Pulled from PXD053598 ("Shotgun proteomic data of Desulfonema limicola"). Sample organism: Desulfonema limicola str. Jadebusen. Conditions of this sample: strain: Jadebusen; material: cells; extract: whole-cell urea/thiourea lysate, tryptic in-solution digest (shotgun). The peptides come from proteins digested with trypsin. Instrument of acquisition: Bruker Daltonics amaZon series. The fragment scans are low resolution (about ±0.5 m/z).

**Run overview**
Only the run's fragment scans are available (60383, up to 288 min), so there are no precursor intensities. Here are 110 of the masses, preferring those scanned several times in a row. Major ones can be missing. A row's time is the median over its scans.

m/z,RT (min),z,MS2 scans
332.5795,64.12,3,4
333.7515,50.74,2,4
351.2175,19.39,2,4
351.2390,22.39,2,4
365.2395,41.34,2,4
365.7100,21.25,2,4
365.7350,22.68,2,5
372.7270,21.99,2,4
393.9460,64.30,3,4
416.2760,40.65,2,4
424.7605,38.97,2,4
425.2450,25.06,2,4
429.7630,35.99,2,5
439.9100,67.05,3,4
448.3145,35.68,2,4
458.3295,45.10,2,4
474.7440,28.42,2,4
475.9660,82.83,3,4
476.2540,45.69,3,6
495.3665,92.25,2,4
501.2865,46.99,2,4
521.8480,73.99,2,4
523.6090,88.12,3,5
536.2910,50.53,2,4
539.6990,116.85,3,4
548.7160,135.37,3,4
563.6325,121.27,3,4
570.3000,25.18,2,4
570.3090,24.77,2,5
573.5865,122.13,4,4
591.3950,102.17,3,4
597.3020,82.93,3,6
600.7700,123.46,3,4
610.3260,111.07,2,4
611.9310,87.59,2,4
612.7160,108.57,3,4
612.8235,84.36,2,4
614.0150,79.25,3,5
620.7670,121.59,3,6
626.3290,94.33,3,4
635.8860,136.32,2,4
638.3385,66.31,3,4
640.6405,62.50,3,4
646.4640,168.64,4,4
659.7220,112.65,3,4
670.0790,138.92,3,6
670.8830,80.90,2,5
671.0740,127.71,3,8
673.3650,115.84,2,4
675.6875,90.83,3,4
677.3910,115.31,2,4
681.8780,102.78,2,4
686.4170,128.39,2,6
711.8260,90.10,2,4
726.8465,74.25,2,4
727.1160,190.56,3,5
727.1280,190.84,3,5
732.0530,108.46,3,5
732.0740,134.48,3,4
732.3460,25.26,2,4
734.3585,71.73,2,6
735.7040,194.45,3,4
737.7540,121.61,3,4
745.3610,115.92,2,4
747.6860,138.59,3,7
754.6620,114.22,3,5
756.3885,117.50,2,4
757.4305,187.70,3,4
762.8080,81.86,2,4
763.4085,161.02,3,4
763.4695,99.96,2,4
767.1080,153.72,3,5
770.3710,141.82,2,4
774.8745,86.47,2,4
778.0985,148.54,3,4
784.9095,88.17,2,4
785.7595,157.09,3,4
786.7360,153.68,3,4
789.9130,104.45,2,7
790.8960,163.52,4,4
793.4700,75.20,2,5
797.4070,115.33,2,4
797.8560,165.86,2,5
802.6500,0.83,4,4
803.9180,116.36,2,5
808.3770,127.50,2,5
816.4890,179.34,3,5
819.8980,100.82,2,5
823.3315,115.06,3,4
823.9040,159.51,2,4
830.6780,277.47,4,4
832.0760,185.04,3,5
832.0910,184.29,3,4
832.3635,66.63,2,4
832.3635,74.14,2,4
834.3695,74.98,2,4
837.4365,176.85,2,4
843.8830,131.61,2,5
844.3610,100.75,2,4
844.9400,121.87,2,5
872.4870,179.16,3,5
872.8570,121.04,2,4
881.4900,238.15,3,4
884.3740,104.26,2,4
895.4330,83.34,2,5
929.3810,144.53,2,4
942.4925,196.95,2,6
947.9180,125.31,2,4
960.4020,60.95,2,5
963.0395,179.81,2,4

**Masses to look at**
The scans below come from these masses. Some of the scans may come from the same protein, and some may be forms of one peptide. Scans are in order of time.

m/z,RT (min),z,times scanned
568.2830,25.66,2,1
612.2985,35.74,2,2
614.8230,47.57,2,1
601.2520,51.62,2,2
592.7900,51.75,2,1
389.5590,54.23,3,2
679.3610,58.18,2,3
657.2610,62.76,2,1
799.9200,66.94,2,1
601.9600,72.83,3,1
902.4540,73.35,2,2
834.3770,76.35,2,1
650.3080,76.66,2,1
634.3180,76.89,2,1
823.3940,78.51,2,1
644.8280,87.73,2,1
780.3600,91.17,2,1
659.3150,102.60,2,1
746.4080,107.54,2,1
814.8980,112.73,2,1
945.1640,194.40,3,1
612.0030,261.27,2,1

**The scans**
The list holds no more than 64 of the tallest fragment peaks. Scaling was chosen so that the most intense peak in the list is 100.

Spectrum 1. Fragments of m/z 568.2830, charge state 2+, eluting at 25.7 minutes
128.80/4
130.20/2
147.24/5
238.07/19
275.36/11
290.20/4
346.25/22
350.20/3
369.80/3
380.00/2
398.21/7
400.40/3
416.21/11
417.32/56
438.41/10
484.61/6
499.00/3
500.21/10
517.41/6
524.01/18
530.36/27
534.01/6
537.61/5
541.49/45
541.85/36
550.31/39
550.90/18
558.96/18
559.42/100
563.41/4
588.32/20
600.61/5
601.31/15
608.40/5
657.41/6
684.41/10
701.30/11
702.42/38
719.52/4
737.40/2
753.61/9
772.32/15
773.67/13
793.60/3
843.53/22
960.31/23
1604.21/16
Putative peptide: EC[+57.0215]GSTALAAQK [99%]
From: Bifunctional chorismate mutase/prephenate dehydratase (pheA, A0A975BA08)
Fragment assignments:
128.80/4 "none"
130.20/2 "y1-NH3"
147.24/5 "y1"
238.07/19 "none"
275.36/11 "y2"
290.20/4 "b2"
346.25/22 "y3"
350.20/3 "none"
369.80/3 "none"
380.00/2 "none"
398.21/7 "none"
400.40/3 "y4-NH3"
416.21/11 "b4-H2O"
417.32/56 "y4"
438.41/10 "none"
484.61/6 "none"
499.00/3 "none"
500.21/10 "none"
517.41/6 "none"
524.01/18 "none"
530.36/27 "y5"
534.01/6 "none"
537.61/5 "none"
541.49/45 "none"
541.85/36 "none"
550.31/39 "none"
550.90/18 "none"
558.96/18 "none"
559.42/100 "prec-H2O(2+)"
563.41/4 "none"
588.32/20 "b6-H2O"
600.61/5 "none"
601.31/15 "y6"
608.40/5 "none"
657.41/6 "none"
684.41/10 "y7-H2O"
701.30/11 "b7-H2O"
702.42/38 "y7"
719.52/4 "b7"
737.40/2 "none"
753.61/9 "none"
772.32/15 "b8-H2O"
773.67/13 "none"
793.60/3 "none"
843.53/22 "b9-H2O"
960.31/23 "none"
1604.21/16 "none"

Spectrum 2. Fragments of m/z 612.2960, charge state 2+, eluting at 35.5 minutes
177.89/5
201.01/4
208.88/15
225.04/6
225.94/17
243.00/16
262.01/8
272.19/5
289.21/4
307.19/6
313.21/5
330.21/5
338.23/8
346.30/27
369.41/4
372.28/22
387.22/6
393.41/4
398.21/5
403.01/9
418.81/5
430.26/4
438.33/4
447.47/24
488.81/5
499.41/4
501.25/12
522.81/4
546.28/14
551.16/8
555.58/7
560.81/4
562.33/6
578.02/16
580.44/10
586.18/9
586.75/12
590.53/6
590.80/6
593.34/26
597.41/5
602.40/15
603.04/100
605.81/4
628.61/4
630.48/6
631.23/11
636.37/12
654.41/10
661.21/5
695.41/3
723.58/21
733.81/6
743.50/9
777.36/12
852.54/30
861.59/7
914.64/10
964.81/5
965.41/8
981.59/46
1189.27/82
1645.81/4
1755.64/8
Putative peptide: NQEEIYTGNR [99%]
From: UCP028235 (dnl_57830, A0A975BDW4)
Fragment assignments:
177.89/5 "none"
201.01/4 "none"
208.88/15 "none"
225.04/6 "b2-H2O"
225.94/17 "none"
243.00/16 "b2"
262.01/8 "none"
272.19/5 "y2-NH3"
289.21/4 "y2"
307.19/6 "none"
313.21/5 "none"
330.21/5 "none"
338.23/8 "none"
346.30/27 "y3"
369.41/4 "none"
372.28/22 "b3"
387.22/6 "none"
393.41/4 "none"
398.21/5 "none"
403.01/9 "none"
418.81/5 "none"
430.26/4 "y4-NH3"
438.33/4 "none"
447.47/24 "y4"
488.81/5 "none"
499.41/4 "none"
501.25/12 "b4"
522.81/4 "none"
546.28/14 "y9-H2O(2+)"
551.16/8 "none"
555.58/7 "y9(2+)"
560.81/4 "none"
562.33/6 "none"
578.02/16 "none"
580.44/10 "none"
586.18/9 "none"
586.75/12 "none"
590.53/6 "none"
590.80/6 "none"
593.34/26 "y5-NH3"
597.41/5 "b5-NH3"
602.40/15 "none"
603.04/100 "prec-H2O(2+)"
605.81/4 "none"
628.61/4 "none"
630.48/6 "none"
631.23/11 "none"
636.37/12 "none"
654.41/10 "none"
661.21/5 "none"
695.41/3 "none"
723.58/21 "y6"
733.81/6 "none"
743.50/9 "none"
777.36/12 "b6"
852.54/30 "y7"
861.59/7 "b7-NH3"
914.64/10 "none"
964.81/5 "none"
965.41/8 "none"
981.59/46 "y8"
1189.27/82 "none"
1645.81/4 "none"
1755.64/8 "none"

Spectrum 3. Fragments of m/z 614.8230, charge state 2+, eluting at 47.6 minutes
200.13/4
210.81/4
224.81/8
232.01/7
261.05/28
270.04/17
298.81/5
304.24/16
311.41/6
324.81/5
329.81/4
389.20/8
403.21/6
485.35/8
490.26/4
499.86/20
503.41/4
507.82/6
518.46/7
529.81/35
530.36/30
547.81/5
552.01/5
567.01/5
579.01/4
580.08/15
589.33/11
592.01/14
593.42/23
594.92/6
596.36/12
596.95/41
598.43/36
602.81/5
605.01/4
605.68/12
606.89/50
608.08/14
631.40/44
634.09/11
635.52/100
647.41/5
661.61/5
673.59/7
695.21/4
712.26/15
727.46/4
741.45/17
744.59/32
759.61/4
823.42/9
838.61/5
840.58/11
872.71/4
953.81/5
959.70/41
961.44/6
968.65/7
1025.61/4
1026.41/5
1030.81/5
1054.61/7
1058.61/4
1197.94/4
Putative peptide: GIVSQINQQGGK [99%]
From: Acetylglutamate kinase (argB, A0A975GGI2)
Fragment assignments:
200.13/4 "none"
210.81/4 "none"
224.81/8 "none"
232.01/7 "none"
261.05/28 "y3"
270.04/17 "b3"
298.81/5 "none"
304.24/16 "none"
311.41/6 "none"
324.81/5 "none"
329.81/4 "none"
389.20/8 "y4"
403.21/6 "none"
485.35/8 "b5"
490.26/4 "none"
499.86/20 "none"
503.41/4 "none"
507.82/6 "none"
518.46/7 "none"
529.81/35 "y10(2+)"
530.36/30 "none"
547.81/5 "none"
552.01/5 "none"
567.01/5 "none"
579.01/4 "none"
580.08/15 "none"
589.33/11 "none"
592.01/14 "none"
593.42/23 "none"
594.92/6 "none"
596.36/12 "none"
596.95/41 "none"
598.43/36 "b6"
602.81/5 "none"
605.01/4 "none"
605.68/12 "prec-H2O(2+)"
606.89/50 "none"
608.08/14 "none"
631.40/44 "y6"
634.09/11 "none"
635.52/100 "none"
647.41/5 "none"
661.61/5 "none"
673.59/7 "none"
695.21/4 "none"
712.26/15 "b7"
727.46/4 "y7-NH3"
741.45/17 "none"
744.59/32 "y7"
759.61/4 "none"
823.42/9 "b8-NH3"
838.61/5 "none"
840.58/11 "b8"
872.71/4 "y8"
953.81/5 "none"
959.70/41 "y9"
961.44/6 "none"
968.65/7 "b9"
1025.61/4 "b10"
1026.41/5 "none"
1030.81/5 "none"
1054.61/7 "a11"
1058.61/4 "y10"
1197.94/4 "none"

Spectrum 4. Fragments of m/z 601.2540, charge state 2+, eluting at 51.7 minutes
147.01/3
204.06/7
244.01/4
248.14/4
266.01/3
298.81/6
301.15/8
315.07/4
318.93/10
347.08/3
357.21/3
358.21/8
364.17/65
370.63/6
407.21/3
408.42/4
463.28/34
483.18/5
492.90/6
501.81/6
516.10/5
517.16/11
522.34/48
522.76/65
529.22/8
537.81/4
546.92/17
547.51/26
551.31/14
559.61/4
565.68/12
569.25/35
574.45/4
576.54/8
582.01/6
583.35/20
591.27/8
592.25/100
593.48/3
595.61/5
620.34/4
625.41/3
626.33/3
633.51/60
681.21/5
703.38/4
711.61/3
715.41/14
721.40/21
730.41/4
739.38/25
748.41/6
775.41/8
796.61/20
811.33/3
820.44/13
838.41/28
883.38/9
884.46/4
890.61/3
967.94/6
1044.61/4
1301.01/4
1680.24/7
Putative peptide: ASC[+57.0215]SYGLVC[+57.0215]GK [99%]
From: Beta-lactamase domain protein (dnl_49440, A0A975BBW3)
Fragment assignments:
147.01/3 "y1"
204.06/7 "y2"
244.01/4 "none"
248.14/4 "none"
266.01/3 "none"
298.81/6 "none"
301.15/8 "b3-H2O"
315.07/4 "none"
318.93/10 "b3"
347.08/3 "y3-NH3"
357.21/3 "none"
358.21/8 "none"
364.17/65 "y3"
370.63/6 "none"
407.21/3 "none"
408.42/4 "none"
463.28/34 "y4"
483.18/5 "none"
492.90/6 "none"
501.81/6 "none"
516.10/5 "none"
517.16/11 "none"
522.34/48 "y9(2+)"
522.76/65 "none"
529.22/8 "none"
537.81/4 "none"
546.92/17 "none"
547.51/26 "none"
551.31/14 "b5-H2O"
559.61/4 "none"
565.68/12 "y10(2+)"
569.25/35 "b5"
574.45/4 "none"
576.54/8 "y5"
582.01/6 "none"
583.35/20 "none"
591.27/8 "none"
592.25/100 "prec-H2O(2+)"
593.48/3 "none"
595.61/5 "none"
620.34/4 "none"
625.41/3 "none"
626.33/3 "none"
633.51/60 "y6"
681.21/5 "none"
703.38/4 "none"
711.61/3 "none"
715.41/14 "none"
721.40/21 "b7-H2O"
730.41/4 "none"
739.38/25 "b7"
748.41/6 "none"
775.41/8 "none"
796.61/20 "y7"
811.33/3 "none"
820.44/13 "b8-H2O"
838.41/28 "b8"
883.38/9 "y8"
884.46/4 "y8 M+1"
890.61/3 "none"
967.94/6 "none"
1044.61/4 "none"
1301.01/4 "none"
1680.24/7 "none"

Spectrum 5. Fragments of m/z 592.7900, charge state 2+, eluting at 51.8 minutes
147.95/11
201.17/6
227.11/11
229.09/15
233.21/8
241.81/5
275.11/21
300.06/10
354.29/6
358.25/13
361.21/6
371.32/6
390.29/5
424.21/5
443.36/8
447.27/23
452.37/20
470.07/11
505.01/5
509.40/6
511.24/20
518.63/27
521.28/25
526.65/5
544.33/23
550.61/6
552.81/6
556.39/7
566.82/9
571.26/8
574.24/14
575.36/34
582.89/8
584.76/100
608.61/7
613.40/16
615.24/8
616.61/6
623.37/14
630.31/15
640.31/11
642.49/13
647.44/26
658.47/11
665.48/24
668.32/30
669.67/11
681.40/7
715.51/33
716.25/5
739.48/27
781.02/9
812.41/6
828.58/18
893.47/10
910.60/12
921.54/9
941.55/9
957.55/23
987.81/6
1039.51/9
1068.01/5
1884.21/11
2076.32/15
Putative peptide: ENILGNPGDGAK [99%]
From: Acyl-CoA dehydrogenase (acdA5, A0A975BCX9)
Fragment assignments:
147.95/11 "none"
201.17/6 "y2-NH3"
227.11/11 "b2-NH3"
229.09/15 "none"
233.21/8 "none"
241.81/5 "none"
275.11/21 "y3"
300.06/10 "none"
354.29/6 "none"
358.25/13 "y8(2+)"
361.21/6 "none"
371.32/6 "none"
390.29/5 "y4"
424.21/5 "none"
443.36/8 "none"
447.27/23 "y5"
452.37/20 "b4-H2O"
470.07/11 "b4"
505.01/5 "none"
509.40/6 "b5-H2O"
511.24/20 "none"
518.63/27 "none"
521.28/25 "none"
526.65/5 "none"
544.33/23 "y6"
550.61/6 "none"
552.81/6 "none"
556.39/7 "none"
566.82/9 "none"
571.26/8 "none"
574.24/14 "none"
575.36/34 "none"
582.89/8 "none"
584.76/100 "prec-NH3(2+)"
608.61/7 "none"
613.40/16 "a6"
615.24/8 "none"
616.61/6 "none"
623.37/14 "b6-H2O"
630.31/15 "none"
640.31/11 "y7-H2O"
642.49/13 "none"
647.44/26 "none"
658.47/11 "y7"
665.48/24 "none"
668.32/30 "none"
669.67/11 "none"
681.40/7 "none"
715.51/33 "y8"
716.25/5 "none"
739.48/27 "none"
781.02/9 "none"
812.41/6 "none"
828.58/18 "y9"
893.47/10 "b9-NH3"
910.60/12 "b9"
921.54/9 "none"
941.55/9 "y10"
957.55/23 "none"
987.81/6 "none"
1039.51/9 "none"
1068.01/5 "none"
1884.21/11 "none"
2076.32/15 "none"

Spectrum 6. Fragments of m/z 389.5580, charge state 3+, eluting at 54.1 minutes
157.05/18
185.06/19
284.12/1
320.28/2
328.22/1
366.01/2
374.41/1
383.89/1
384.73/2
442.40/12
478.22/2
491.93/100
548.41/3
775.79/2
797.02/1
Putative peptide: ALVDEAPKPVK [99%]
From: Large ribosomal subunit protein bL12 (rplL, A0A975B4V0)
Fragment assignments:
157.05/18 "a2"
185.06/19 "b2"
284.12/1 "none"
320.28/2 "none"
328.22/1 "none"
366.01/2 "y10(3+)"
374.41/1 "none"
383.89/1 "none"
384.73/2 "y7(2+)"
442.40/12 "y8(2+)"
478.22/2 "none"
491.93/100 "y9(2+)"
548.41/3 "y10(2+)"
775.79/2 "none"
797.02/1 "none"

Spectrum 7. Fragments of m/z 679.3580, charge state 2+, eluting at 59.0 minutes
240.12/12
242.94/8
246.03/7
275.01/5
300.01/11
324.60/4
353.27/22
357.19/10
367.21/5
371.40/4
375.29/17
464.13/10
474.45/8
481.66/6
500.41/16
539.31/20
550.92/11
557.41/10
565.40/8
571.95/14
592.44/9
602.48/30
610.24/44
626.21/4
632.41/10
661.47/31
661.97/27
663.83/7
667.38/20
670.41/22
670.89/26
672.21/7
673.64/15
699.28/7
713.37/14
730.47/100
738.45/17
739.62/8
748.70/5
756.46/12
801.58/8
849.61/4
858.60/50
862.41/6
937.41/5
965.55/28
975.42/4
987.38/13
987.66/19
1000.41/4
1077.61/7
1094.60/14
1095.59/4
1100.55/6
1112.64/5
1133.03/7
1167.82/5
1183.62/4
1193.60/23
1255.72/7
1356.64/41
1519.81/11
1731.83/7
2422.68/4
Putative peptide: EQLEGAGAQVEVK [99%]
From: Large ribosomal subunit protein bL12 (rplL, A0A975B4V0)
Fragment assignments:
240.12/12 "b2-H2O"
242.94/8 "none"
246.03/7 "none"
275.01/5 "none"
300.01/11 "none"
324.60/4 "none"
353.27/22 "b3-H2O"
357.19/10 "none"
367.21/5 "none"
371.40/4 "b3"
375.29/17 "y3"
464.13/10 "none"
474.45/8 "y4"
481.66/6 "none"
500.41/16 "b4"
539.31/20 "b5-H2O"
550.92/11 "y11(2+)"
557.41/10 "b5"
565.40/8 "none"
571.95/14 "none"
592.44/9 "none"
602.48/30 "y5"
610.24/44 "none"
626.21/4 "none"
632.41/10 "none"
661.47/31 "none"
661.97/27 "none"
663.83/7 "none"
667.38/20 "b7-H2O"
670.41/22 "prec-H2O(2+)"
670.89/26 "none"
672.21/7 "none"
673.64/15 "y6"
699.28/7 "none"
713.37/14 "none"
730.47/100 "y7"
738.45/17 "b8-H2O"
739.62/8 "b8-H2O M+1"
748.70/5 "none"
756.46/12 "b8"
801.58/8 "y8"
849.61/4 "none"
858.60/50 "y9"
862.41/6 "none"
937.41/5 "none"
965.55/28 "b10-H2O"
975.42/4 "none"
987.38/13 "none"
987.66/19 "y10"
1000.41/4 "none"
1077.61/7 "none"
1094.60/14 "b11-H2O"
1095.59/4 "none"
1100.55/6 "none"
1112.64/5 "b11"
1133.03/7 "none"
1167.82/5 "none"
1183.62/4 "a12"
1193.60/23 "b12-H2O"
1255.72/7 "none"
1356.64/41 "none"
1519.81/11 "none"
1731.83/7 "none"
2422.68/4 "none"

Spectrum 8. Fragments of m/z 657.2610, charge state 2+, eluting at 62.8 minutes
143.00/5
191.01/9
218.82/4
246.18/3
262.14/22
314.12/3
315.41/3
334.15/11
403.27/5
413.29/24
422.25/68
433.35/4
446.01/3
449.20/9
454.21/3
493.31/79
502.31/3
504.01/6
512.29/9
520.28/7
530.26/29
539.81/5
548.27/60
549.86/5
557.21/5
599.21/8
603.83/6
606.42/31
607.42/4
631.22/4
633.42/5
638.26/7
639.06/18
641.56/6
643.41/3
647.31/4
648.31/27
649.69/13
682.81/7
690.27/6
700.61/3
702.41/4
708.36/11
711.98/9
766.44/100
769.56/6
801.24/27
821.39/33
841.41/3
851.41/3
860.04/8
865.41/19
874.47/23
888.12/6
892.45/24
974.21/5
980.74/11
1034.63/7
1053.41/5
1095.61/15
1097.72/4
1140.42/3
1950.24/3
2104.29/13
Putative peptide: SMDDVC[+57.0215]IAC[+57.0215]SR [99%]
From: CGGC domain-containing protein (dnl_16150, A0A975B5U0)
Fragment assignments:
143.00/5 "none"
191.01/9 "a2"
218.82/4 "none"
246.18/3 "none"
262.14/22 "y2"
314.12/3 "none"
315.41/3 "none"
334.15/11 "b3"
403.27/5 "none"
413.29/24 "none"
422.25/68 "y3"
433.35/4 "y7(2+)"
446.01/3 "none"
449.20/9 "b4"
454.21/3 "none"
493.31/79 "y4"
502.31/3 "none"
504.01/6 "none"
512.29/9 "none"
520.28/7 "a5"
530.26/29 "b5-H2O"
539.81/5 "none"
548.27/60 "b5"
549.86/5 "none"
557.21/5 "none"
599.21/8 "none"
603.83/6 "none"
606.42/31 "y5"
607.42/4 "y5 M+1"
631.22/4 "none"
633.42/5 "none"
638.26/7 "none"
639.06/18 "none"
641.56/6 "none"
643.41/3 "none"
647.31/4 "none"
648.31/27 "prec-H2O(2+)"
649.69/13 "none"
682.81/7 "none"
690.27/6 "b6-H2O"
700.61/3 "none"
702.41/4 "none"
708.36/11 "b6"
711.98/9 "none"
766.44/100 "y6"
769.56/6 "none"
801.24/27 "none"
821.39/33 "b7"
841.41/3 "none"
851.41/3 "none"
860.04/8 "none"
865.41/19 "y7"
874.47/23 "b8-H2O"
888.12/6 "none"
892.45/24 "b8"
974.21/5 "none"
980.74/11 "none"
1034.63/7 "none"
1053.41/5 "none"
1095.61/15 "y9"
1097.72/4 "none"
1140.42/3 "none"
1950.24/3 "none"
2104.29/13 "none"

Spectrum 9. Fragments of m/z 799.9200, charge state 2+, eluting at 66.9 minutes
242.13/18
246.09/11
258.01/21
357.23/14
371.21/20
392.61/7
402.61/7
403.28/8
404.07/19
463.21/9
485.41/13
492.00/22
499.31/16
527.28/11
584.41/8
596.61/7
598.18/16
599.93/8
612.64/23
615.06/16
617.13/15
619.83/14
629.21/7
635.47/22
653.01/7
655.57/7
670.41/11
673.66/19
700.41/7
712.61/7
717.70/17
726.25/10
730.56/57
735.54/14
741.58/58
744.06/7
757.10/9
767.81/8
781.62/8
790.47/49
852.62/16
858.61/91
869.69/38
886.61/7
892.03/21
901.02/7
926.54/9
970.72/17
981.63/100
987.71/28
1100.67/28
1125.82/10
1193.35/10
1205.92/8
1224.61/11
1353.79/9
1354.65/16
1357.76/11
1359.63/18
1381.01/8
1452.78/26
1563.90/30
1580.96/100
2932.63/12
Against scan 7, this peptide measures about 241.12 Da heavier. Shared peaks include that scan's y6, y7, y9 and y10. Moved by the same mass: scan 7's b3 to 612.64 (b5 here), b4 to 741.58 (b6 here), b11 to 1353.79 (b13 here).
Putative peptide: IKEQLEGAGAQVEVK [99%]
From: Large ribosomal subunit protein bL12 (rplL, A0A975B4V0)
Fragment assignments:
242.13/18 "b2"
246.09/11 "y2"
258.01/21 "none"
357.23/14 "none"
371.21/20 "b3"
392.61/7 "y8-H2O(2+)"
402.61/7 "none"
403.28/8 "none"
404.07/19 "none"
463.21/9 "none"
485.41/13 "y10-H2O(2+)"
492.00/22 "none"
499.31/16 "b4"
527.28/11 "none"
584.41/8 "none"
596.61/7 "none"
598.18/16 "none"
599.93/8 "none"
612.64/23 "b5"
615.06/16 "y12(2+)"
617.13/15 "none"
619.83/14 "none"
629.21/7 "none"
635.47/22 "none"
653.01/7 "none"
655.57/7 "y6-H2O"
670.41/11 "y13-H2O(2+)"
673.66/19 "y6"
700.41/7 "none"
712.61/7 "y7-H2O"
717.70/17 "none"
726.25/10 "none"
730.56/57 "y7"
735.54/14 "none"
741.58/58 "b6"
744.06/7 "none"
757.10/9 "none"
767.81/8 "none"
781.62/8 "b7-NH3"
790.47/49 "prec-H2O(2+)"
852.62/16 "b8-NH3"
858.61/91 "y9"
869.69/38 "b8"
886.61/7 "none"
892.03/21 "none"
901.02/7 "none"
926.54/9 "b9"
970.72/17 "y10-NH3"
981.63/100 "none"
987.71/28 "y10"
1100.67/28 "y11"
1125.82/10 "b11"
1193.35/10 "none"
1205.92/8 "none"
1224.61/11 "b12"
1353.79/9 "b13"
1354.65/16 "none"
1357.76/11 "y13"
1359.63/18 "none"
1381.01/8 "none"
1452.78/26 "b14"
1563.90/30 "none"
1580.96/100 "none"
2932.63/12 "none"

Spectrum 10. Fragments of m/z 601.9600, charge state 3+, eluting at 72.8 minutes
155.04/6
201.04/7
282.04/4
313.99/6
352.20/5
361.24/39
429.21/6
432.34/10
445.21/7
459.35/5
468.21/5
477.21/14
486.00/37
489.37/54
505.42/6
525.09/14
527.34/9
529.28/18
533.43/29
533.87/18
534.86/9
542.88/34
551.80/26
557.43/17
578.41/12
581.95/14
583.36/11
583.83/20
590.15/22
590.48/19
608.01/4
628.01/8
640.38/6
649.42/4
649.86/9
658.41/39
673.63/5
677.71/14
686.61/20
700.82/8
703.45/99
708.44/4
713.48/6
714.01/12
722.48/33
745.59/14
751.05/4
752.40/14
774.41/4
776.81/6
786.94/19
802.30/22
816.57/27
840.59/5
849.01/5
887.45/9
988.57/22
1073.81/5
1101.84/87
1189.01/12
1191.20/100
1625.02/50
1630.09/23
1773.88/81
Putative peptide: ISIDKDNTTIVDGAGER [99%]
From: Chaperonin GroEL (groL, A0A975BD65)
Fragment assignments:
155.04/6 "none"
201.04/7 "none"
282.04/4 "none"
313.99/6 "none"
352.20/5 "y7(2+)"
361.24/39 "y3"
429.21/6 "b4"
432.34/10 "y4"
445.21/7 "none"
459.35/5 "none"
468.21/5 "none"
477.21/14 "none"
486.00/37 "b9-H2O(2+)"
489.37/54 "y5"
505.42/6 "none"
525.09/14 "none"
527.34/9 "none"
529.28/18 "none"
533.43/29 "none"
533.87/18 "none"
534.86/9 "none"
542.88/34 "none"
551.80/26 "none"
557.43/17 "b5"
578.41/12 "none"
581.95/14 "none"
583.36/11 "none"
583.83/20 "none"
590.15/22 "none"
590.48/19 "none"
608.01/4 "none"
628.01/8 "none"
640.38/6 "none"
649.42/4 "b12-H2O(2+)"
649.86/9 "none"
658.41/39 "b12(2+)"
673.63/5 "none"
677.71/14 "none"
686.61/20 "none"
700.82/8 "none"
703.45/99 "y7"
708.44/4 "none"
713.48/6 "b14-H2O(2+)"
714.01/12 "none"
722.48/33 "b14(2+)"
745.59/14 "none"
751.05/4 "b15(2+)"
752.40/14 "none"
774.41/4 "none"
776.81/6 "none"
786.94/19 "none"
802.30/22 "y15(2+)"
816.57/27 "y8"
840.59/5 "none"
849.01/5 "none"
887.45/9 "b8"
988.57/22 "b9"
1073.81/5 "none"
1101.84/87 "b10"
1189.01/12 "none"
1191.20/100 "none"
1625.02/50 "none"
1630.09/23 "none"
1773.88/81 "none"

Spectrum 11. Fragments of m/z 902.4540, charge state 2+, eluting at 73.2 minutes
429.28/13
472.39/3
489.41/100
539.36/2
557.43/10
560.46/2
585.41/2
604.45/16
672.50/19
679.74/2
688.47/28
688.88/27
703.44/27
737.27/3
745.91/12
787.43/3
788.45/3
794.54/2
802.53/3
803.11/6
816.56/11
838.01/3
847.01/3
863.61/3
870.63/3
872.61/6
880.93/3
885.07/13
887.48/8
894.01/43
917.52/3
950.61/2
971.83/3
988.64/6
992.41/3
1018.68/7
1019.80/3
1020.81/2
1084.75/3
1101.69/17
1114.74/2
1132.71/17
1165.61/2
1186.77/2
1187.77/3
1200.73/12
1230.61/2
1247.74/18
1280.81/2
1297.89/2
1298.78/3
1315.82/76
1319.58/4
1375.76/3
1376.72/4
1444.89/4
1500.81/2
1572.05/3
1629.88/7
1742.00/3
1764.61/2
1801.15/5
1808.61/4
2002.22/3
Same neutral mass as scan 10, at another charge and at about the same time. Shared peaks include scan 10's b5, b8, b9, b10, y5, y7, y8 and y15(2+).
Putative peptide: ISIDKDNTTIVDGAGER [99%]
From: Chaperonin GroEL (groL, A0A975BD65)
Fragment assignments:
429.28/13 "b4"
472.39/3 "y5-NH3"
489.41/100 "y5"
539.36/2 "b5-H2O"
557.43/10 "b5"
560.46/2 "none"
585.41/2 "none"
604.45/16 "y6"
672.50/19 "b6"
679.74/2 "none"
688.47/28 "y13(2+)"
688.88/27 "none"
703.44/27 "y7"
737.27/3 "none"
745.91/12 "y14(2+)"
787.43/3 "none"
788.45/3 "none"
794.54/2 "none"
802.53/3 "y15(2+)"
803.11/6 "none"
816.56/11 "y8"
838.01/3 "none"
847.01/3 "none"
863.61/3 "none"
870.63/3 "b8-NH3"
872.61/6 "none"
880.93/3 "none"
885.07/13 "none"
887.48/8 "b8"
894.01/43 "none"
917.52/3 "y9"
950.61/2 "none"
971.83/3 "none"
988.64/6 "b9"
992.41/3 "none"
1018.68/7 "y10"
1019.80/3 "y10 M+1"
1020.81/2 "none"
1084.75/3 "b10-NH3"
1101.69/17 "b10"
1114.74/2 "y11-H2O"
1132.71/17 "y11"
1165.61/2 "none"
1186.77/2 "none"
1187.77/3 "none"
1200.73/12 "b11"
1230.61/2 "y12-NH3"
1247.74/18 "y12"
1280.81/2 "none"
1297.89/2 "b12-H2O"
1298.78/3 "b12-NH3"
1315.82/76 "b12"
1319.58/4 "none"
1375.76/3 "y13"
1376.72/4 "none"
1444.89/4 "none"
1500.81/2 "b15"
1572.05/3 "none"
1629.88/7 "b16"
1742.00/3 "none"
1764.61/2 "none"
1801.15/5 "none"
1808.61/4 "none"
2002.22/3 "none"

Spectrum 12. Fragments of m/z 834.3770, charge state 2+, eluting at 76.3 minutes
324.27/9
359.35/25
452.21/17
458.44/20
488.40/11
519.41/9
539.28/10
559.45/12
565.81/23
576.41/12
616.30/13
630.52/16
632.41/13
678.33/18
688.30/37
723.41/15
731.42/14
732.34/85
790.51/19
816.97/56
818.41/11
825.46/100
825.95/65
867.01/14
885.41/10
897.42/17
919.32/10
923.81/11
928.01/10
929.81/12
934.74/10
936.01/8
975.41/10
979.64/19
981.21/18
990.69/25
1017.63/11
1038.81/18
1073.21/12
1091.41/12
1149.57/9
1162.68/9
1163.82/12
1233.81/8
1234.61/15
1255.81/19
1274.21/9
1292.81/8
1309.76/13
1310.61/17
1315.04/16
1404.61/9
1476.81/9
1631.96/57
Putative peptide: TSDMAGDGTTTATVLAR [99%]
From: Chaperonin GroEL (groL, A0A975BD65)
Fragment assignments:
324.27/9 "none"
359.35/25 "y3"
452.21/17 "none"
458.44/20 "y4"
488.40/11 "b5-H2O"
519.41/9 "none"
539.28/10 "none"
559.45/12 "y5"
565.81/23 "none"
576.41/12 "none"
616.30/13 "none"
630.52/16 "y6"
632.41/13 "none"
678.33/18 "b7"
688.30/37 "none"
723.41/15 "none"
731.42/14 "y7 or y15-H2O(2+)"
732.34/85 "none"
790.51/19 "none"
816.97/56 "none"
818.41/11 "b9-H2O"
825.46/100 "prec-H2O(2+)"
825.95/65 "none"
867.01/14 "none"
885.41/10 "none"
897.42/17 "none"
919.32/10 "none"
923.81/11 "none"
928.01/10 "none"
929.81/12 "none"
934.74/10 "none"
936.01/8 "none"
975.41/10 "none"
979.64/19 "none"
981.21/18 "none"
990.69/25 "y10"
1017.63/11 "none"
1038.81/18 "none"
1073.21/12 "none"
1091.41/12 "none"
1149.57/9 "none"
1162.68/9 "y12"
1163.82/12 "none"
1233.81/8 "y13"
1234.61/15 "none"
1255.81/19 "none"
1274.21/9 "none"
1292.81/8 "none"
1309.76/13 "b14"
1310.61/17 "none"
1315.04/16 "none"
1404.61/9 "none"
1476.81/9 "none"
1631.96/57 "none"

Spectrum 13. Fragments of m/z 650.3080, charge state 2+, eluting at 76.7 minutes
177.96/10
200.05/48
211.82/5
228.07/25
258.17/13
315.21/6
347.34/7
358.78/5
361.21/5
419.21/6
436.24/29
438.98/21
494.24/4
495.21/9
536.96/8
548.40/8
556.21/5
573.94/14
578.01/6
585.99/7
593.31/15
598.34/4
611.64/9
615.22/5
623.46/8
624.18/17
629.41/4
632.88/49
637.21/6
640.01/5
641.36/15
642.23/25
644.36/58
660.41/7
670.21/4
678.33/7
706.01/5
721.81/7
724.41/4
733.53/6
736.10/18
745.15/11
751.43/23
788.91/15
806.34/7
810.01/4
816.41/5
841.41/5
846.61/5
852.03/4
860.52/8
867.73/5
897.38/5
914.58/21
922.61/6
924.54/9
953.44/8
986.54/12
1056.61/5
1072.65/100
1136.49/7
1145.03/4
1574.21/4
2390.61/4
Putative peptide: NISAYQEFAEK [99%]
From: Beta-lactamase domain protein (dnl_49440, A0A975BBW3)
Fragment assignments:
177.96/10 "none"
200.05/48 "none"
211.82/5 "none"
228.07/25 "b2"
258.17/13 "y2-H2O"
315.21/6 "b3"
347.34/7 "y3"
358.78/5 "none"
361.21/5 "none"
419.21/6 "none"
436.24/29 "none"
438.98/21 "none"
494.24/4 "none"
495.21/9 "none"
536.96/8 "y9(2+)"
548.40/8 "none"
556.21/5 "none"
573.94/14 "none"
578.01/6 "none"
585.99/7 "none"
593.31/15 "y10(2+)"
598.34/4 "none"
611.64/9 "none"
615.22/5 "none"
623.46/8 "y5"
624.18/17 "none"
629.41/4 "none"
632.88/49 "none"
637.21/6 "none"
640.01/5 "none"
641.36/15 "prec-H2O(2+)"
642.23/25 "none"
644.36/58 "none"
660.41/7 "b6-NH3"
670.21/4 "none"
678.33/7 "none"
706.01/5 "none"
721.81/7 "none"
724.41/4 "none"
733.53/6 "y6-H2O"
736.10/18 "none"
745.15/11 "none"
751.43/23 "y6"
788.91/15 "none"
806.34/7 "none"
810.01/4 "none"
816.41/5 "none"
841.41/5 "none"
846.61/5 "none"
852.03/4 "none"
860.52/8 "none"
867.73/5 "none"
897.38/5 "none"
914.58/21 "y7"
922.61/6 "none"
924.54/9 "none"
953.44/8 "b8"
986.54/12 "none"
1056.61/5 "none"
1072.65/100 "y9"
1136.49/7 "b10-NH3"
1145.03/4 "none"
1574.21/4 "none"
2390.61/4 "none"

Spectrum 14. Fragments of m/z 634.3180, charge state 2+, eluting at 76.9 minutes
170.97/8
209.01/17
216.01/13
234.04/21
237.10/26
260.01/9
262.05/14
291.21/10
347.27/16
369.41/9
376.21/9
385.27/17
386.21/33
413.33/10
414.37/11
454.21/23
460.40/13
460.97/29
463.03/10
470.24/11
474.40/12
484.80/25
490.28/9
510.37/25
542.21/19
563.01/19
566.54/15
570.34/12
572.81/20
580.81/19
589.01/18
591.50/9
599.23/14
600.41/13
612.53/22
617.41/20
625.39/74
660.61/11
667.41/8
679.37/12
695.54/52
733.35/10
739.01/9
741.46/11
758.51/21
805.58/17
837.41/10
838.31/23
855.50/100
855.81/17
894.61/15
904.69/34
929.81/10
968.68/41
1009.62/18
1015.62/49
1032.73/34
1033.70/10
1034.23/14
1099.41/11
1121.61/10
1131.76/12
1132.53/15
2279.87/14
Putative peptide: LGEIC[+57.0215]GQYLSK [99%]
From: Single-stranded DNA-binding protein (ssb1, A0A975GEW8)
Fragment assignments:
170.97/8 "b2"
209.01/17 "none"
216.01/13 "none"
234.04/21 "y2"
237.10/26 "none"
260.01/9 "none"
262.05/14 "none"
291.21/10 "none"
347.27/16 "y3"
369.41/9 "none"
376.21/9 "none"
385.27/17 "a4"
386.21/33 "none"
413.33/10 "b4"
414.37/11 "none"
454.21/23 "none"
460.40/13 "none"
460.97/29 "none"
463.03/10 "none"
470.24/11 "none"
474.40/12 "none"
484.80/25 "y8(2+)"
490.28/9 "none"
510.37/25 "y4"
542.21/19 "none"
563.01/19 "none"
566.54/15 "none"
570.34/12 "none"
572.81/20 "none"
580.81/19 "none"
589.01/18 "none"
591.50/9 "none"
599.23/14 "none"
600.41/13 "none"
612.53/22 "none"
617.41/20 "none"
625.39/74 "prec-H2O(2+)"
660.61/11 "none"
667.41/8 "none"
679.37/12 "none"
695.54/52 "y6"
733.35/10 "none"
739.01/9 "none"
741.46/11 "b7-NH3"
758.51/21 "b7"
805.58/17 "none"
837.41/10 "y7-H2O"
838.31/23 "none"
855.50/100 "y7"
855.81/17 "none"
894.61/15 "none"
904.69/34 "none"
929.81/10 "none"
968.68/41 "y8"
1009.62/18 "none"
1015.62/49 "none"
1032.73/34 "none"
1033.70/10 "none"
1034.23/14 "none"
1099.41/11 "none"
1121.61/10 "b10"
1131.76/12 "none"
1132.53/15 "none"
2279.87/14 "none"

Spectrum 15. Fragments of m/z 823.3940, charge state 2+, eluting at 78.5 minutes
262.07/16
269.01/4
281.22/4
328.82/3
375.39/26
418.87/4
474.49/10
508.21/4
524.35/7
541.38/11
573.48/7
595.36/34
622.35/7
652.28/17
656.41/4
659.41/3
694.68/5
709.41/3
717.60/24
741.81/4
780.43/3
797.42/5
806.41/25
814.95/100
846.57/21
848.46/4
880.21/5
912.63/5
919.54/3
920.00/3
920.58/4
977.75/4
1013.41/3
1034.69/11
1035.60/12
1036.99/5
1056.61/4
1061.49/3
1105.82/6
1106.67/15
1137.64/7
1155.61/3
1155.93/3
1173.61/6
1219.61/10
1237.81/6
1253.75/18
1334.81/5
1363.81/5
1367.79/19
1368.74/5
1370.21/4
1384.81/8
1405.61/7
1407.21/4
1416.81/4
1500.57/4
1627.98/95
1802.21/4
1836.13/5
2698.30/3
Putative peptide: QIANNAGMEGSVVIDK [99%]
From: Chaperonin GroEL (groL, A0A975BD65)
Fragment assignments:
262.07/16 "y2"
269.01/4 "none"
281.22/4 "none"
328.82/3 "none"
375.39/26 "y3"
418.87/4 "none"
474.49/10 "y4"
508.21/4 "none"
524.35/7 "b5-NH3"
541.38/11 "b5"
573.48/7 "y5"
595.36/34 "b6-NH3"
622.35/7 "none"
652.28/17 "b7-NH3"
656.41/4 "none"
659.41/3 "none"
694.68/5 "none"
709.41/3 "none"
717.60/24 "y7"
741.81/4 "none"
780.43/3 "none"
797.42/5 "none"
806.41/25 "none"
814.95/100 "none"
846.57/21 "y8"
848.46/4 "none"
880.21/5 "none"
912.63/5 "b9-NH3"
919.54/3 "none"
920.00/3 "none"
920.58/4 "none"
977.75/4 "y9"
1013.41/3 "none"
1034.69/11 "y10"
1035.60/12 "none"
1036.99/5 "none"
1056.61/4 "b11-NH3"
1061.49/3 "none"
1105.82/6 "y11"
1106.67/15 "none"
1137.64/7 "none"
1155.61/3 "b12-NH3"
1155.93/3 "none"
1173.61/6 "none"
1219.61/10 "y12"
1237.81/6 "none"
1253.75/18 "b13-H2O"
1334.81/5 "none"
1363.81/5 "none"
1367.79/19 "b14-NH3"
1368.74/5 "b14-NH3 M+1"
1370.21/4 "none"
1384.81/8 "b14"
1405.61/7 "none"
1407.21/4 "none"
1416.81/4 "none"
1500.57/4 "none"
1627.98/95 "none"
1802.21/4 "none"
1836.13/5 "none"
2698.30/3 "none"

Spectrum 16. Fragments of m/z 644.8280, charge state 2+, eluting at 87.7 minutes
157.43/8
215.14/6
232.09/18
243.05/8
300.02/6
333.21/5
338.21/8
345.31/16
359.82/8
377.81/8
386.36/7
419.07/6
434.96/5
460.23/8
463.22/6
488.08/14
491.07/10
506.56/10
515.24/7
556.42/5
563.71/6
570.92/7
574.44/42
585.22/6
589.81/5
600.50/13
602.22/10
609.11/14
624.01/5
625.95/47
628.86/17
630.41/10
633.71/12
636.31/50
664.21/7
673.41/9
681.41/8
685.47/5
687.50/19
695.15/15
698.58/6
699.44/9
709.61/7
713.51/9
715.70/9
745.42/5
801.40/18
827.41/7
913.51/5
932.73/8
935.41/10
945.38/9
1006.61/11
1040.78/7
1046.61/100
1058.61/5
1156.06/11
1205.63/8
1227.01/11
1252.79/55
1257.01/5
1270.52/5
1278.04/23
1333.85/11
Putative peptide: LENMNLNDLGR [99%]
From: Chaperonin GroEL (groL, A0A975BD65)
Fragment assignments:
157.43/8 "none"
215.14/6 "none"
232.09/18 "y2"
243.05/8 "b2"
300.02/6 "none"
333.21/5 "none"
338.21/8 "none"
345.31/16 "y3"
359.82/8 "none"
377.81/8 "none"
386.36/7 "none"
419.07/6 "none"
434.96/5 "none"
460.23/8 "y4 or a4"
463.22/6 "none"
488.08/14 "b4"
491.07/10 "none"
506.56/10 "none"
515.24/7 "none"
556.42/5 "y5-H2O"
563.71/6 "none"
570.92/7 "none"
574.44/42 "y5"
585.22/6 "b5-NH3"
589.81/5 "none"
600.50/13 "none"
602.22/10 "b5"
609.11/14 "none"
624.01/5 "none"
625.95/47 "none"
628.86/17 "none"
630.41/10 "none"
633.71/12 "none"
636.31/50 "prec-H2O(2+)"
664.21/7 "none"
673.41/9 "none"
681.41/8 "none"
685.47/5 "none"
687.50/19 "y6"
695.15/15 "none"
698.58/6 "none"
699.44/9 "none"
709.61/7 "none"
713.51/9 "none"
715.70/9 "none"
745.42/5 "none"
801.40/18 "y7"
827.41/7 "none"
913.51/5 "none"
932.73/8 "y8"
935.41/10 "none"
945.38/9 "none"
1006.61/11 "none"
1040.78/7 "none"
1046.61/100 "y9"
1058.61/5 "none"
1156.06/11 "none"
1205.63/8 "none"
1227.01/11 "none"
1252.79/55 "none"
1257.01/5 "none"
1270.52/5 "none"
1278.04/23 "none"
1333.85/11 "none"

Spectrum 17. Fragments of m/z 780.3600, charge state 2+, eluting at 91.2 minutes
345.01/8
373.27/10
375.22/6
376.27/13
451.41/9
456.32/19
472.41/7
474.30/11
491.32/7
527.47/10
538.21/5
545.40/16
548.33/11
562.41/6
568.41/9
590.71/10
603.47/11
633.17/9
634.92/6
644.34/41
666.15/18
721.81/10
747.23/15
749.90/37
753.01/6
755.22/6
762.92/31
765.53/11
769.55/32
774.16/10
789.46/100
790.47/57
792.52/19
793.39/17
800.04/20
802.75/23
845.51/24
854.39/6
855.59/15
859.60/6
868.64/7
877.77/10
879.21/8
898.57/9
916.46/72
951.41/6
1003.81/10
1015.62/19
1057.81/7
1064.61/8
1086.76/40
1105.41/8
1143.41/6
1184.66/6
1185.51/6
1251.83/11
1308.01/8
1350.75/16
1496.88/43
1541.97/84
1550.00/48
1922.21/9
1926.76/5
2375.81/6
Putative peptide: TGDTVAVFDYDSNR [99%]
From: Long-chain fatty acid-CoA ligase (dnl_45980, A0A975BBJ9)
Fragment assignments:
345.01/8 "none"
373.27/10 "none"
375.22/6 "b4"
376.27/13 "y3"
451.41/9 "none"
456.32/19 "b5-H2O"
472.41/7 "none"
474.30/11 "b5"
491.32/7 "y4"
527.47/10 "b6-H2O"
538.21/5 "none"
545.40/16 "b6"
548.33/11 "none"
562.41/6 "none"
568.41/9 "none"
590.71/10 "none"
603.47/11 "none"
633.17/9 "none"
634.92/6 "y11-H2O(2+)"
644.34/41 "none"
666.15/18 "none"
721.81/10 "none"
747.23/15 "none"
749.90/37 "none"
753.01/6 "none"
755.22/6 "none"
762.92/31 "none"
765.53/11 "none"
769.55/32 "y6"
774.16/10 "none"
789.46/100 "none"
790.47/57 "none"
792.52/19 "none"
793.39/17 "none"
800.04/20 "none"
802.75/23 "none"
845.51/24 "none"
854.39/6 "none"
855.59/15 "none"
859.60/6 "none"
868.64/7 "none"
877.77/10 "none"
879.21/8 "none"
898.57/9 "y7-H2O"
916.46/72 "y7"
951.41/6 "none"
1003.81/10 "none"
1015.62/19 "y8"
1057.81/7 "none"
1064.61/8 "none"
1086.76/40 "y9"
1105.41/8 "none"
1143.41/6 "none"
1184.66/6 "b11"
1185.51/6 "none"
1251.83/11 "none"
1308.01/8 "none"
1350.75/16 "none"
1496.88/43 "none"
1541.97/84 "none"
1550.00/48 "none"
1922.21/9 "none"
1926.76/5 "none"
2375.81/6 "none"

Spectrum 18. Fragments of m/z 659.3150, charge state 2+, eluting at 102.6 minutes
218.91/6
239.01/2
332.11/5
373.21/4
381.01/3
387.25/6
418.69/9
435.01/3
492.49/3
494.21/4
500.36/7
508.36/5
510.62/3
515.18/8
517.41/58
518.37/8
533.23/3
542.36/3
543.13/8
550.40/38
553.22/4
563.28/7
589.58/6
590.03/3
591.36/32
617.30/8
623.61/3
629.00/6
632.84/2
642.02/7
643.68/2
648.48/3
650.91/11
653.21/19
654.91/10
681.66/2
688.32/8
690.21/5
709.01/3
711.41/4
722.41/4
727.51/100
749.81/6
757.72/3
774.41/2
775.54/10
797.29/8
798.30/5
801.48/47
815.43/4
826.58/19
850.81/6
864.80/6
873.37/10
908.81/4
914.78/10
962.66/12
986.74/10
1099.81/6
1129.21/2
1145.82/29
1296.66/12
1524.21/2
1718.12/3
Putative peptide: SMLC[+57.0215]VPIPSGEK [99%]
From: GAF sensor domain-containing protein (dnl_32670, A0A975B8W6)
Fragment assignments:
218.91/6 "none"
239.01/2 "none"
332.11/5 "b3"
373.21/4 "none"
381.01/3 "none"
387.25/6 "none"
418.69/9 "none"
435.01/3 "none"
492.49/3 "none"
494.21/4 "none"
500.36/7 "y5-NH3"
508.36/5 "none"
510.62/3 "none"
515.18/8 "none"
517.41/58 "y5"
518.37/8 "y5 M+1"
533.23/3 "none"
542.36/3 "none"
543.13/8 "none"
550.40/38 "y10(2+)"
553.22/4 "none"
563.28/7 "a5"
589.58/6 "none"
590.03/3 "none"
591.36/32 "b5"
617.30/8 "none"
623.61/3 "none"
629.00/6 "none"
632.84/2 "none"
642.02/7 "none"
643.68/2 "none"
648.48/3 "none"
650.91/11 "none"
653.21/19 "none"
654.91/10 "none"
681.66/2 "none"
688.32/8 "b6"
690.21/5 "none"
709.01/3 "none"
711.41/4 "none"
722.41/4 "none"
727.51/100 "y7"
749.81/6 "none"
757.72/3 "none"
774.41/2 "none"
775.54/10 "none"
797.29/8 "none"
798.30/5 "none"
801.48/47 "b7"
815.43/4 "none"
826.58/19 "y8"
850.81/6 "none"
864.80/6 "none"
873.37/10 "none"
908.81/4 "none"
914.78/10 "none"
962.66/12 "none"
986.74/10 "y9"
1099.81/6 "y10"
1129.21/2 "none"
1145.82/29 "none"
1296.66/12 "none"
1524.21/2 "none"
1718.12/3 "none"

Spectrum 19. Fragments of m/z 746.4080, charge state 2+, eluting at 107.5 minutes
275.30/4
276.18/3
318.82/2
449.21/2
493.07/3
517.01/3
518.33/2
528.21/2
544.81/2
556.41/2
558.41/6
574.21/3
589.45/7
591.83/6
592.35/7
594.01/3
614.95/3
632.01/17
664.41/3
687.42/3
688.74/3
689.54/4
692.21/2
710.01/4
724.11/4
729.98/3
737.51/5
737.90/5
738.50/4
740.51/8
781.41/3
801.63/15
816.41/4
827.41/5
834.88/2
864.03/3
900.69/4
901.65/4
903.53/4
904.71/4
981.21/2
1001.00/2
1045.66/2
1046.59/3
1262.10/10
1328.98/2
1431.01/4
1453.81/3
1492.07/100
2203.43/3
Putative peptide: TEFDVVLVAAGDKK [99%]
From: Large ribosomal subunit protein bL12 (rplL, A0A975B4V0)
Fragment assignments:
275.30/4 "y2"
276.18/3 "none"
318.82/2 "none"
449.21/2 "none"
493.07/3 "none"
517.01/3 "none"
518.33/2 "y5"
528.21/2 "none"
544.81/2 "none"
556.41/2 "none"
558.41/6 "none"
574.21/3 "b5-H2O"
589.45/7 "y6"
591.83/6 "none"
592.35/7 "b5"
594.01/3 "none"
614.95/3 "none"
632.01/17 "none"
664.41/3 "none"
687.42/3 "none"
688.74/3 "none"
689.54/4 "none"
692.21/2 "none"
710.01/4 "none"
724.11/4 "none"
729.98/3 "none"
737.51/5 "prec-H2O(2+)"
737.90/5 "none"
738.50/4 "none"
740.51/8 "none"
781.41/3 "none"
801.63/15 "y8"
816.41/4 "none"
827.41/5 "none"
834.88/2 "none"
864.03/3 "none"
900.69/4 "y9"
901.65/4 "none"
903.53/4 "b8"
904.71/4 "none"
981.21/2 "none"
1001.00/2 "none"
1045.66/2 "b10"
1046.59/3 "none"
1262.10/10 "y12"
1328.98/2 "none"
1431.01/4 "none"
1453.81/3 "none"
1492.07/100 "none"
2203.43/3 "none"

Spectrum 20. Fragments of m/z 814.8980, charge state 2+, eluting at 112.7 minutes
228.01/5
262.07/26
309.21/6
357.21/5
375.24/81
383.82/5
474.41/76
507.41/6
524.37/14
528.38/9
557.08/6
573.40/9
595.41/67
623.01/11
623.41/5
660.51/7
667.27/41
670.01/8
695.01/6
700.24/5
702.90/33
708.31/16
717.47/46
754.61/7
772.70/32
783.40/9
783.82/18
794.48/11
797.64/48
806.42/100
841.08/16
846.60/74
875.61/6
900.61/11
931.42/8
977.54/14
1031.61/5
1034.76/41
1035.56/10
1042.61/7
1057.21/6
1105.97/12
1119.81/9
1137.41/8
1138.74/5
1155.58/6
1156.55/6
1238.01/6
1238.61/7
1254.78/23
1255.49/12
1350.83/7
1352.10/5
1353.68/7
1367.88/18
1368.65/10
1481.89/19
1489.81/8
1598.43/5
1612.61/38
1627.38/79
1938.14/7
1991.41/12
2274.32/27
Against scan 15, this peptide measures about 16.99 Da lighter. The peaks in common include scan 15's y3, y4, y5, y7, y8, y9, y10 and y11. Shifted by that mass: that scan's b5 to 524.37, b14 to 1367.88.
Putative peptide: [-17.0265]-QIANNAGMEGSVVIDK [99%]
From: Chaperonin GroEL (groL, A0A975BD65)
Fragment assignments:
228.01/5 "none"
262.07/26 "y2"
309.21/6 "none"
357.21/5 "y3-H2O"
375.24/81 "y3"
383.82/5 "none"
474.41/76 "y4"
507.41/6 "b5-NH3"
524.37/14 "b5"
528.38/9 "none"
557.08/6 "none"
573.40/9 "y5"
595.41/67 "b6"
623.01/11 "none"
623.41/5 "none"
660.51/7 "y6"
667.27/41 "y13(2+)"
670.01/8 "none"
695.01/6 "none"
700.24/5 "none"
702.90/33 "y14(2+)"
708.31/16 "none"
717.47/46 "y7"
754.61/7 "none"
772.70/32 "none"
783.40/9 "b8"
783.82/18 "none"
794.48/11 "none"
797.64/48 "none"
806.42/100 "none"
841.08/16 "none"
846.60/74 "y8"
875.61/6 "none"
900.61/11 "none"
931.42/8 "none"
977.54/14 "y9"
1031.61/5 "none"
1034.76/41 "y10"
1035.56/10 "y10 M+1"
1042.61/7 "none"
1057.21/6 "none"
1105.97/12 "y11"
1119.81/9 "none"
1137.41/8 "none"
1138.74/5 "b12-NH3"
1155.58/6 "b12"
1156.55/6 "none"
1238.01/6 "none"
1238.61/7 "none"
1254.78/23 "b13"
1255.49/12 "none"
1350.83/7 "b14-NH3"
1352.10/5 "none"
1353.68/7 "none"
1367.88/18 "b14"
1368.65/10 "none"
1481.89/19 "none"
1489.81/8 "none"
1598.43/5 "none"
1612.61/38 "none"
1627.38/79 "none"
1938.14/7 "none"
1991.41/12 "none"
2274.32/27 "none"

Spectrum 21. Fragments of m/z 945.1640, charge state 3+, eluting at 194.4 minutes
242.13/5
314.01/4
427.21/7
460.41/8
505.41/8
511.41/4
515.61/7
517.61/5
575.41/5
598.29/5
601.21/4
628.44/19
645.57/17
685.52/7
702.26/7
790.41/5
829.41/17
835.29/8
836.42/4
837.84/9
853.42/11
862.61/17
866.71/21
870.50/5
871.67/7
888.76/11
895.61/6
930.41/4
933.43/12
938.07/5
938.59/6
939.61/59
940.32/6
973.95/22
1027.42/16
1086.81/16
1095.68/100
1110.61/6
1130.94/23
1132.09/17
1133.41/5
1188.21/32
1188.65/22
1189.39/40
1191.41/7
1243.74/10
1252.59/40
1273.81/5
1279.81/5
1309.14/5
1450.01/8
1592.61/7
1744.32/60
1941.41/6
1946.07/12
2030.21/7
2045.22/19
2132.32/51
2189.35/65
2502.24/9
Putative peptide: FALQNAGSVASLMLTTEAMIADKPEPK [90%]
From: Chaperonin GroEL (groL, A0A975BD65)
Fragment assignments:
242.13/5 "none"
314.01/4 "none"
427.21/7 "none"
460.41/8 "b4"
505.41/8 "none"
511.41/4 "none"
515.61/7 "none"
517.61/5 "none"
575.41/5 "none"
598.29/5 "none"
601.21/4 "none"
628.44/19 "b6-NH3"
645.57/17 "b6"
685.52/7 "b7-NH3"
702.26/7 "none"
790.41/5 "none"
829.41/17 "none"
835.29/8 "none"
836.42/4 "none"
837.84/9 "y15(2+)"
853.42/11 "none"
862.61/17 "none"
866.71/21 "y25-H2O(3+)"
870.50/5 "b9-H2O"
871.67/7 "b9-NH3"
888.76/11 "b9"
895.61/6 "none"
930.41/4 "none"
933.43/12 "none"
938.07/5 "y17(2+)"
938.59/6 "none"
939.61/59 "prec-H2O(3+)"
940.32/6 "none"
973.95/22 "y18(2+)"
1027.42/16 "none"
1086.81/16 "none"
1095.68/100 "none"
1110.61/6 "none"
1130.94/23 "y22(2+)"
1132.09/17 "none"
1133.41/5 "none"
1188.21/32 "none"
1188.65/22 "none"
1189.39/40 "none"
1191.41/7 "none"
1243.74/10 "none"
1252.59/40 "none"
1273.81/5 "b13-NH3"
1279.81/5 "none"
1309.14/5 "none"
1450.01/8 "none"
1592.61/7 "none"
1744.32/60 "none"
1941.41/6 "none"
1946.07/12 "y18"
2030.21/7 "none"
2045.22/19 "y19"
2132.32/51 "y20"
2189.35/65 "y21"
2502.24/9 "none"

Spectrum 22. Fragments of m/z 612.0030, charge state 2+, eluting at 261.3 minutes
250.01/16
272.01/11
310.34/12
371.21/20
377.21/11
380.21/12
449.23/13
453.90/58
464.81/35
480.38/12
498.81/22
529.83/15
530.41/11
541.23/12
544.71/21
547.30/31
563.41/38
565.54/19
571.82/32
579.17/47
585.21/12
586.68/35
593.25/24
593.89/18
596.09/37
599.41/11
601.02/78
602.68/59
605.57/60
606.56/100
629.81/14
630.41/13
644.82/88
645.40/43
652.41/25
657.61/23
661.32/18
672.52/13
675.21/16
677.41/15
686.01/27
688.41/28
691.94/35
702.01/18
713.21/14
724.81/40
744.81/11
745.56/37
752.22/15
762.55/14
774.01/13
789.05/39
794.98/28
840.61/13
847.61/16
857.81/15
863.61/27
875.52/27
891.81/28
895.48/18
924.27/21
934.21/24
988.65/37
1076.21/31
Putative peptide: none found

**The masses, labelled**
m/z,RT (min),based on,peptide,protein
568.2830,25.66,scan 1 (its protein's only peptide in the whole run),EC[+57.0215]GSTALAAQK,pheA (rests on one peptide)
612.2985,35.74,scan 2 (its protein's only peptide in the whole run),NQEEIYTGNR,UCP028235 (A0A975BDW4) (rests on one peptide)
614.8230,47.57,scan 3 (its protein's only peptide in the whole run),GIVSQINQQGGK,argB (rests on one peptide)
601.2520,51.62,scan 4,ASC[+57.0215]SYGLVC[+57.0215]GK,Beta-lactamase domain protein (A0A975BBW3)
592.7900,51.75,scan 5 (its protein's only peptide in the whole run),ENILGNPGDGAK,acdA5 (rests on one peptide)
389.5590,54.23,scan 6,ALVDEAPKPVK,rplL
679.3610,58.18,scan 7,EQLEGAGAQVEVK,rplL
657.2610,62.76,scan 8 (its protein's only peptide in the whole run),SMDDVC[+57.0215]IAC[+57.0215]SR,CGGC domain-containing protein (A0A975B5U0) (rests on one peptide)
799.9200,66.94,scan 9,IKEQLEGAGAQVEVK,rplL
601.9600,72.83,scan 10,ISIDKDNTTIVDGAGER,groL
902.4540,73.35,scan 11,ISIDKDNTTIVDGAGER,groL
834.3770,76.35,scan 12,TSDMAGDGTTTATVLAR,groL
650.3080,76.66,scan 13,NISAYQEFAEK,Beta-lactamase domain protein (A0A975BBW3)
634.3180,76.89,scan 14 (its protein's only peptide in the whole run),LGEIC[+57.0215]GQYLSK,ssb1 (rests on one peptide)
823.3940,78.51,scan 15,QIANNAGMEGSVVIDK,groL
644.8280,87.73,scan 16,LENMNLNDLGR,groL
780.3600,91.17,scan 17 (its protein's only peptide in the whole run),TGDTVAVFDYDSNR,Long-chain fatty acid-CoA ligase (A0A975BBJ9) (rests on one peptide)
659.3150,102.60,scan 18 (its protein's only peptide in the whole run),SMLC[+57.0215]VPIPSGEK,GAF sensor domain-containing protein (A0A975B8W6) (rests on one peptide)
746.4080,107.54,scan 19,TEFDVVLVAAGDKK,rplL
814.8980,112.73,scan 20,[-17.0265]-QIANNAGMEGSVVIDK,groL
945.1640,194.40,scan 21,FALQNAGSVASLMLTTEAMIADKPEPK,groL
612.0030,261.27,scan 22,unknown,-

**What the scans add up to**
- Scans 4 and 13: 2 peptides of Beta-lactamase domain protein (dnl_49440, A0A975BBW3). These scans cover residues 129-139 and 149-159 of its 377 residues.
- Scans 6, 7, 9 and 19: 4 peptides of Large ribosomal subunit protein bL12 (rplL, A0A975B4V0). These scans cover residues 57-70, 90-100 and 111-125 of its 125 residues.
- Scans 10, 11, 12, 15, 16, 20 and 21: 5 peptides of Chaperonin GroEL (groL, A0A975BD65). These scans cover residues 80-96, 308-318, 322-338, 451-466 and 500-526 of its 549 residues.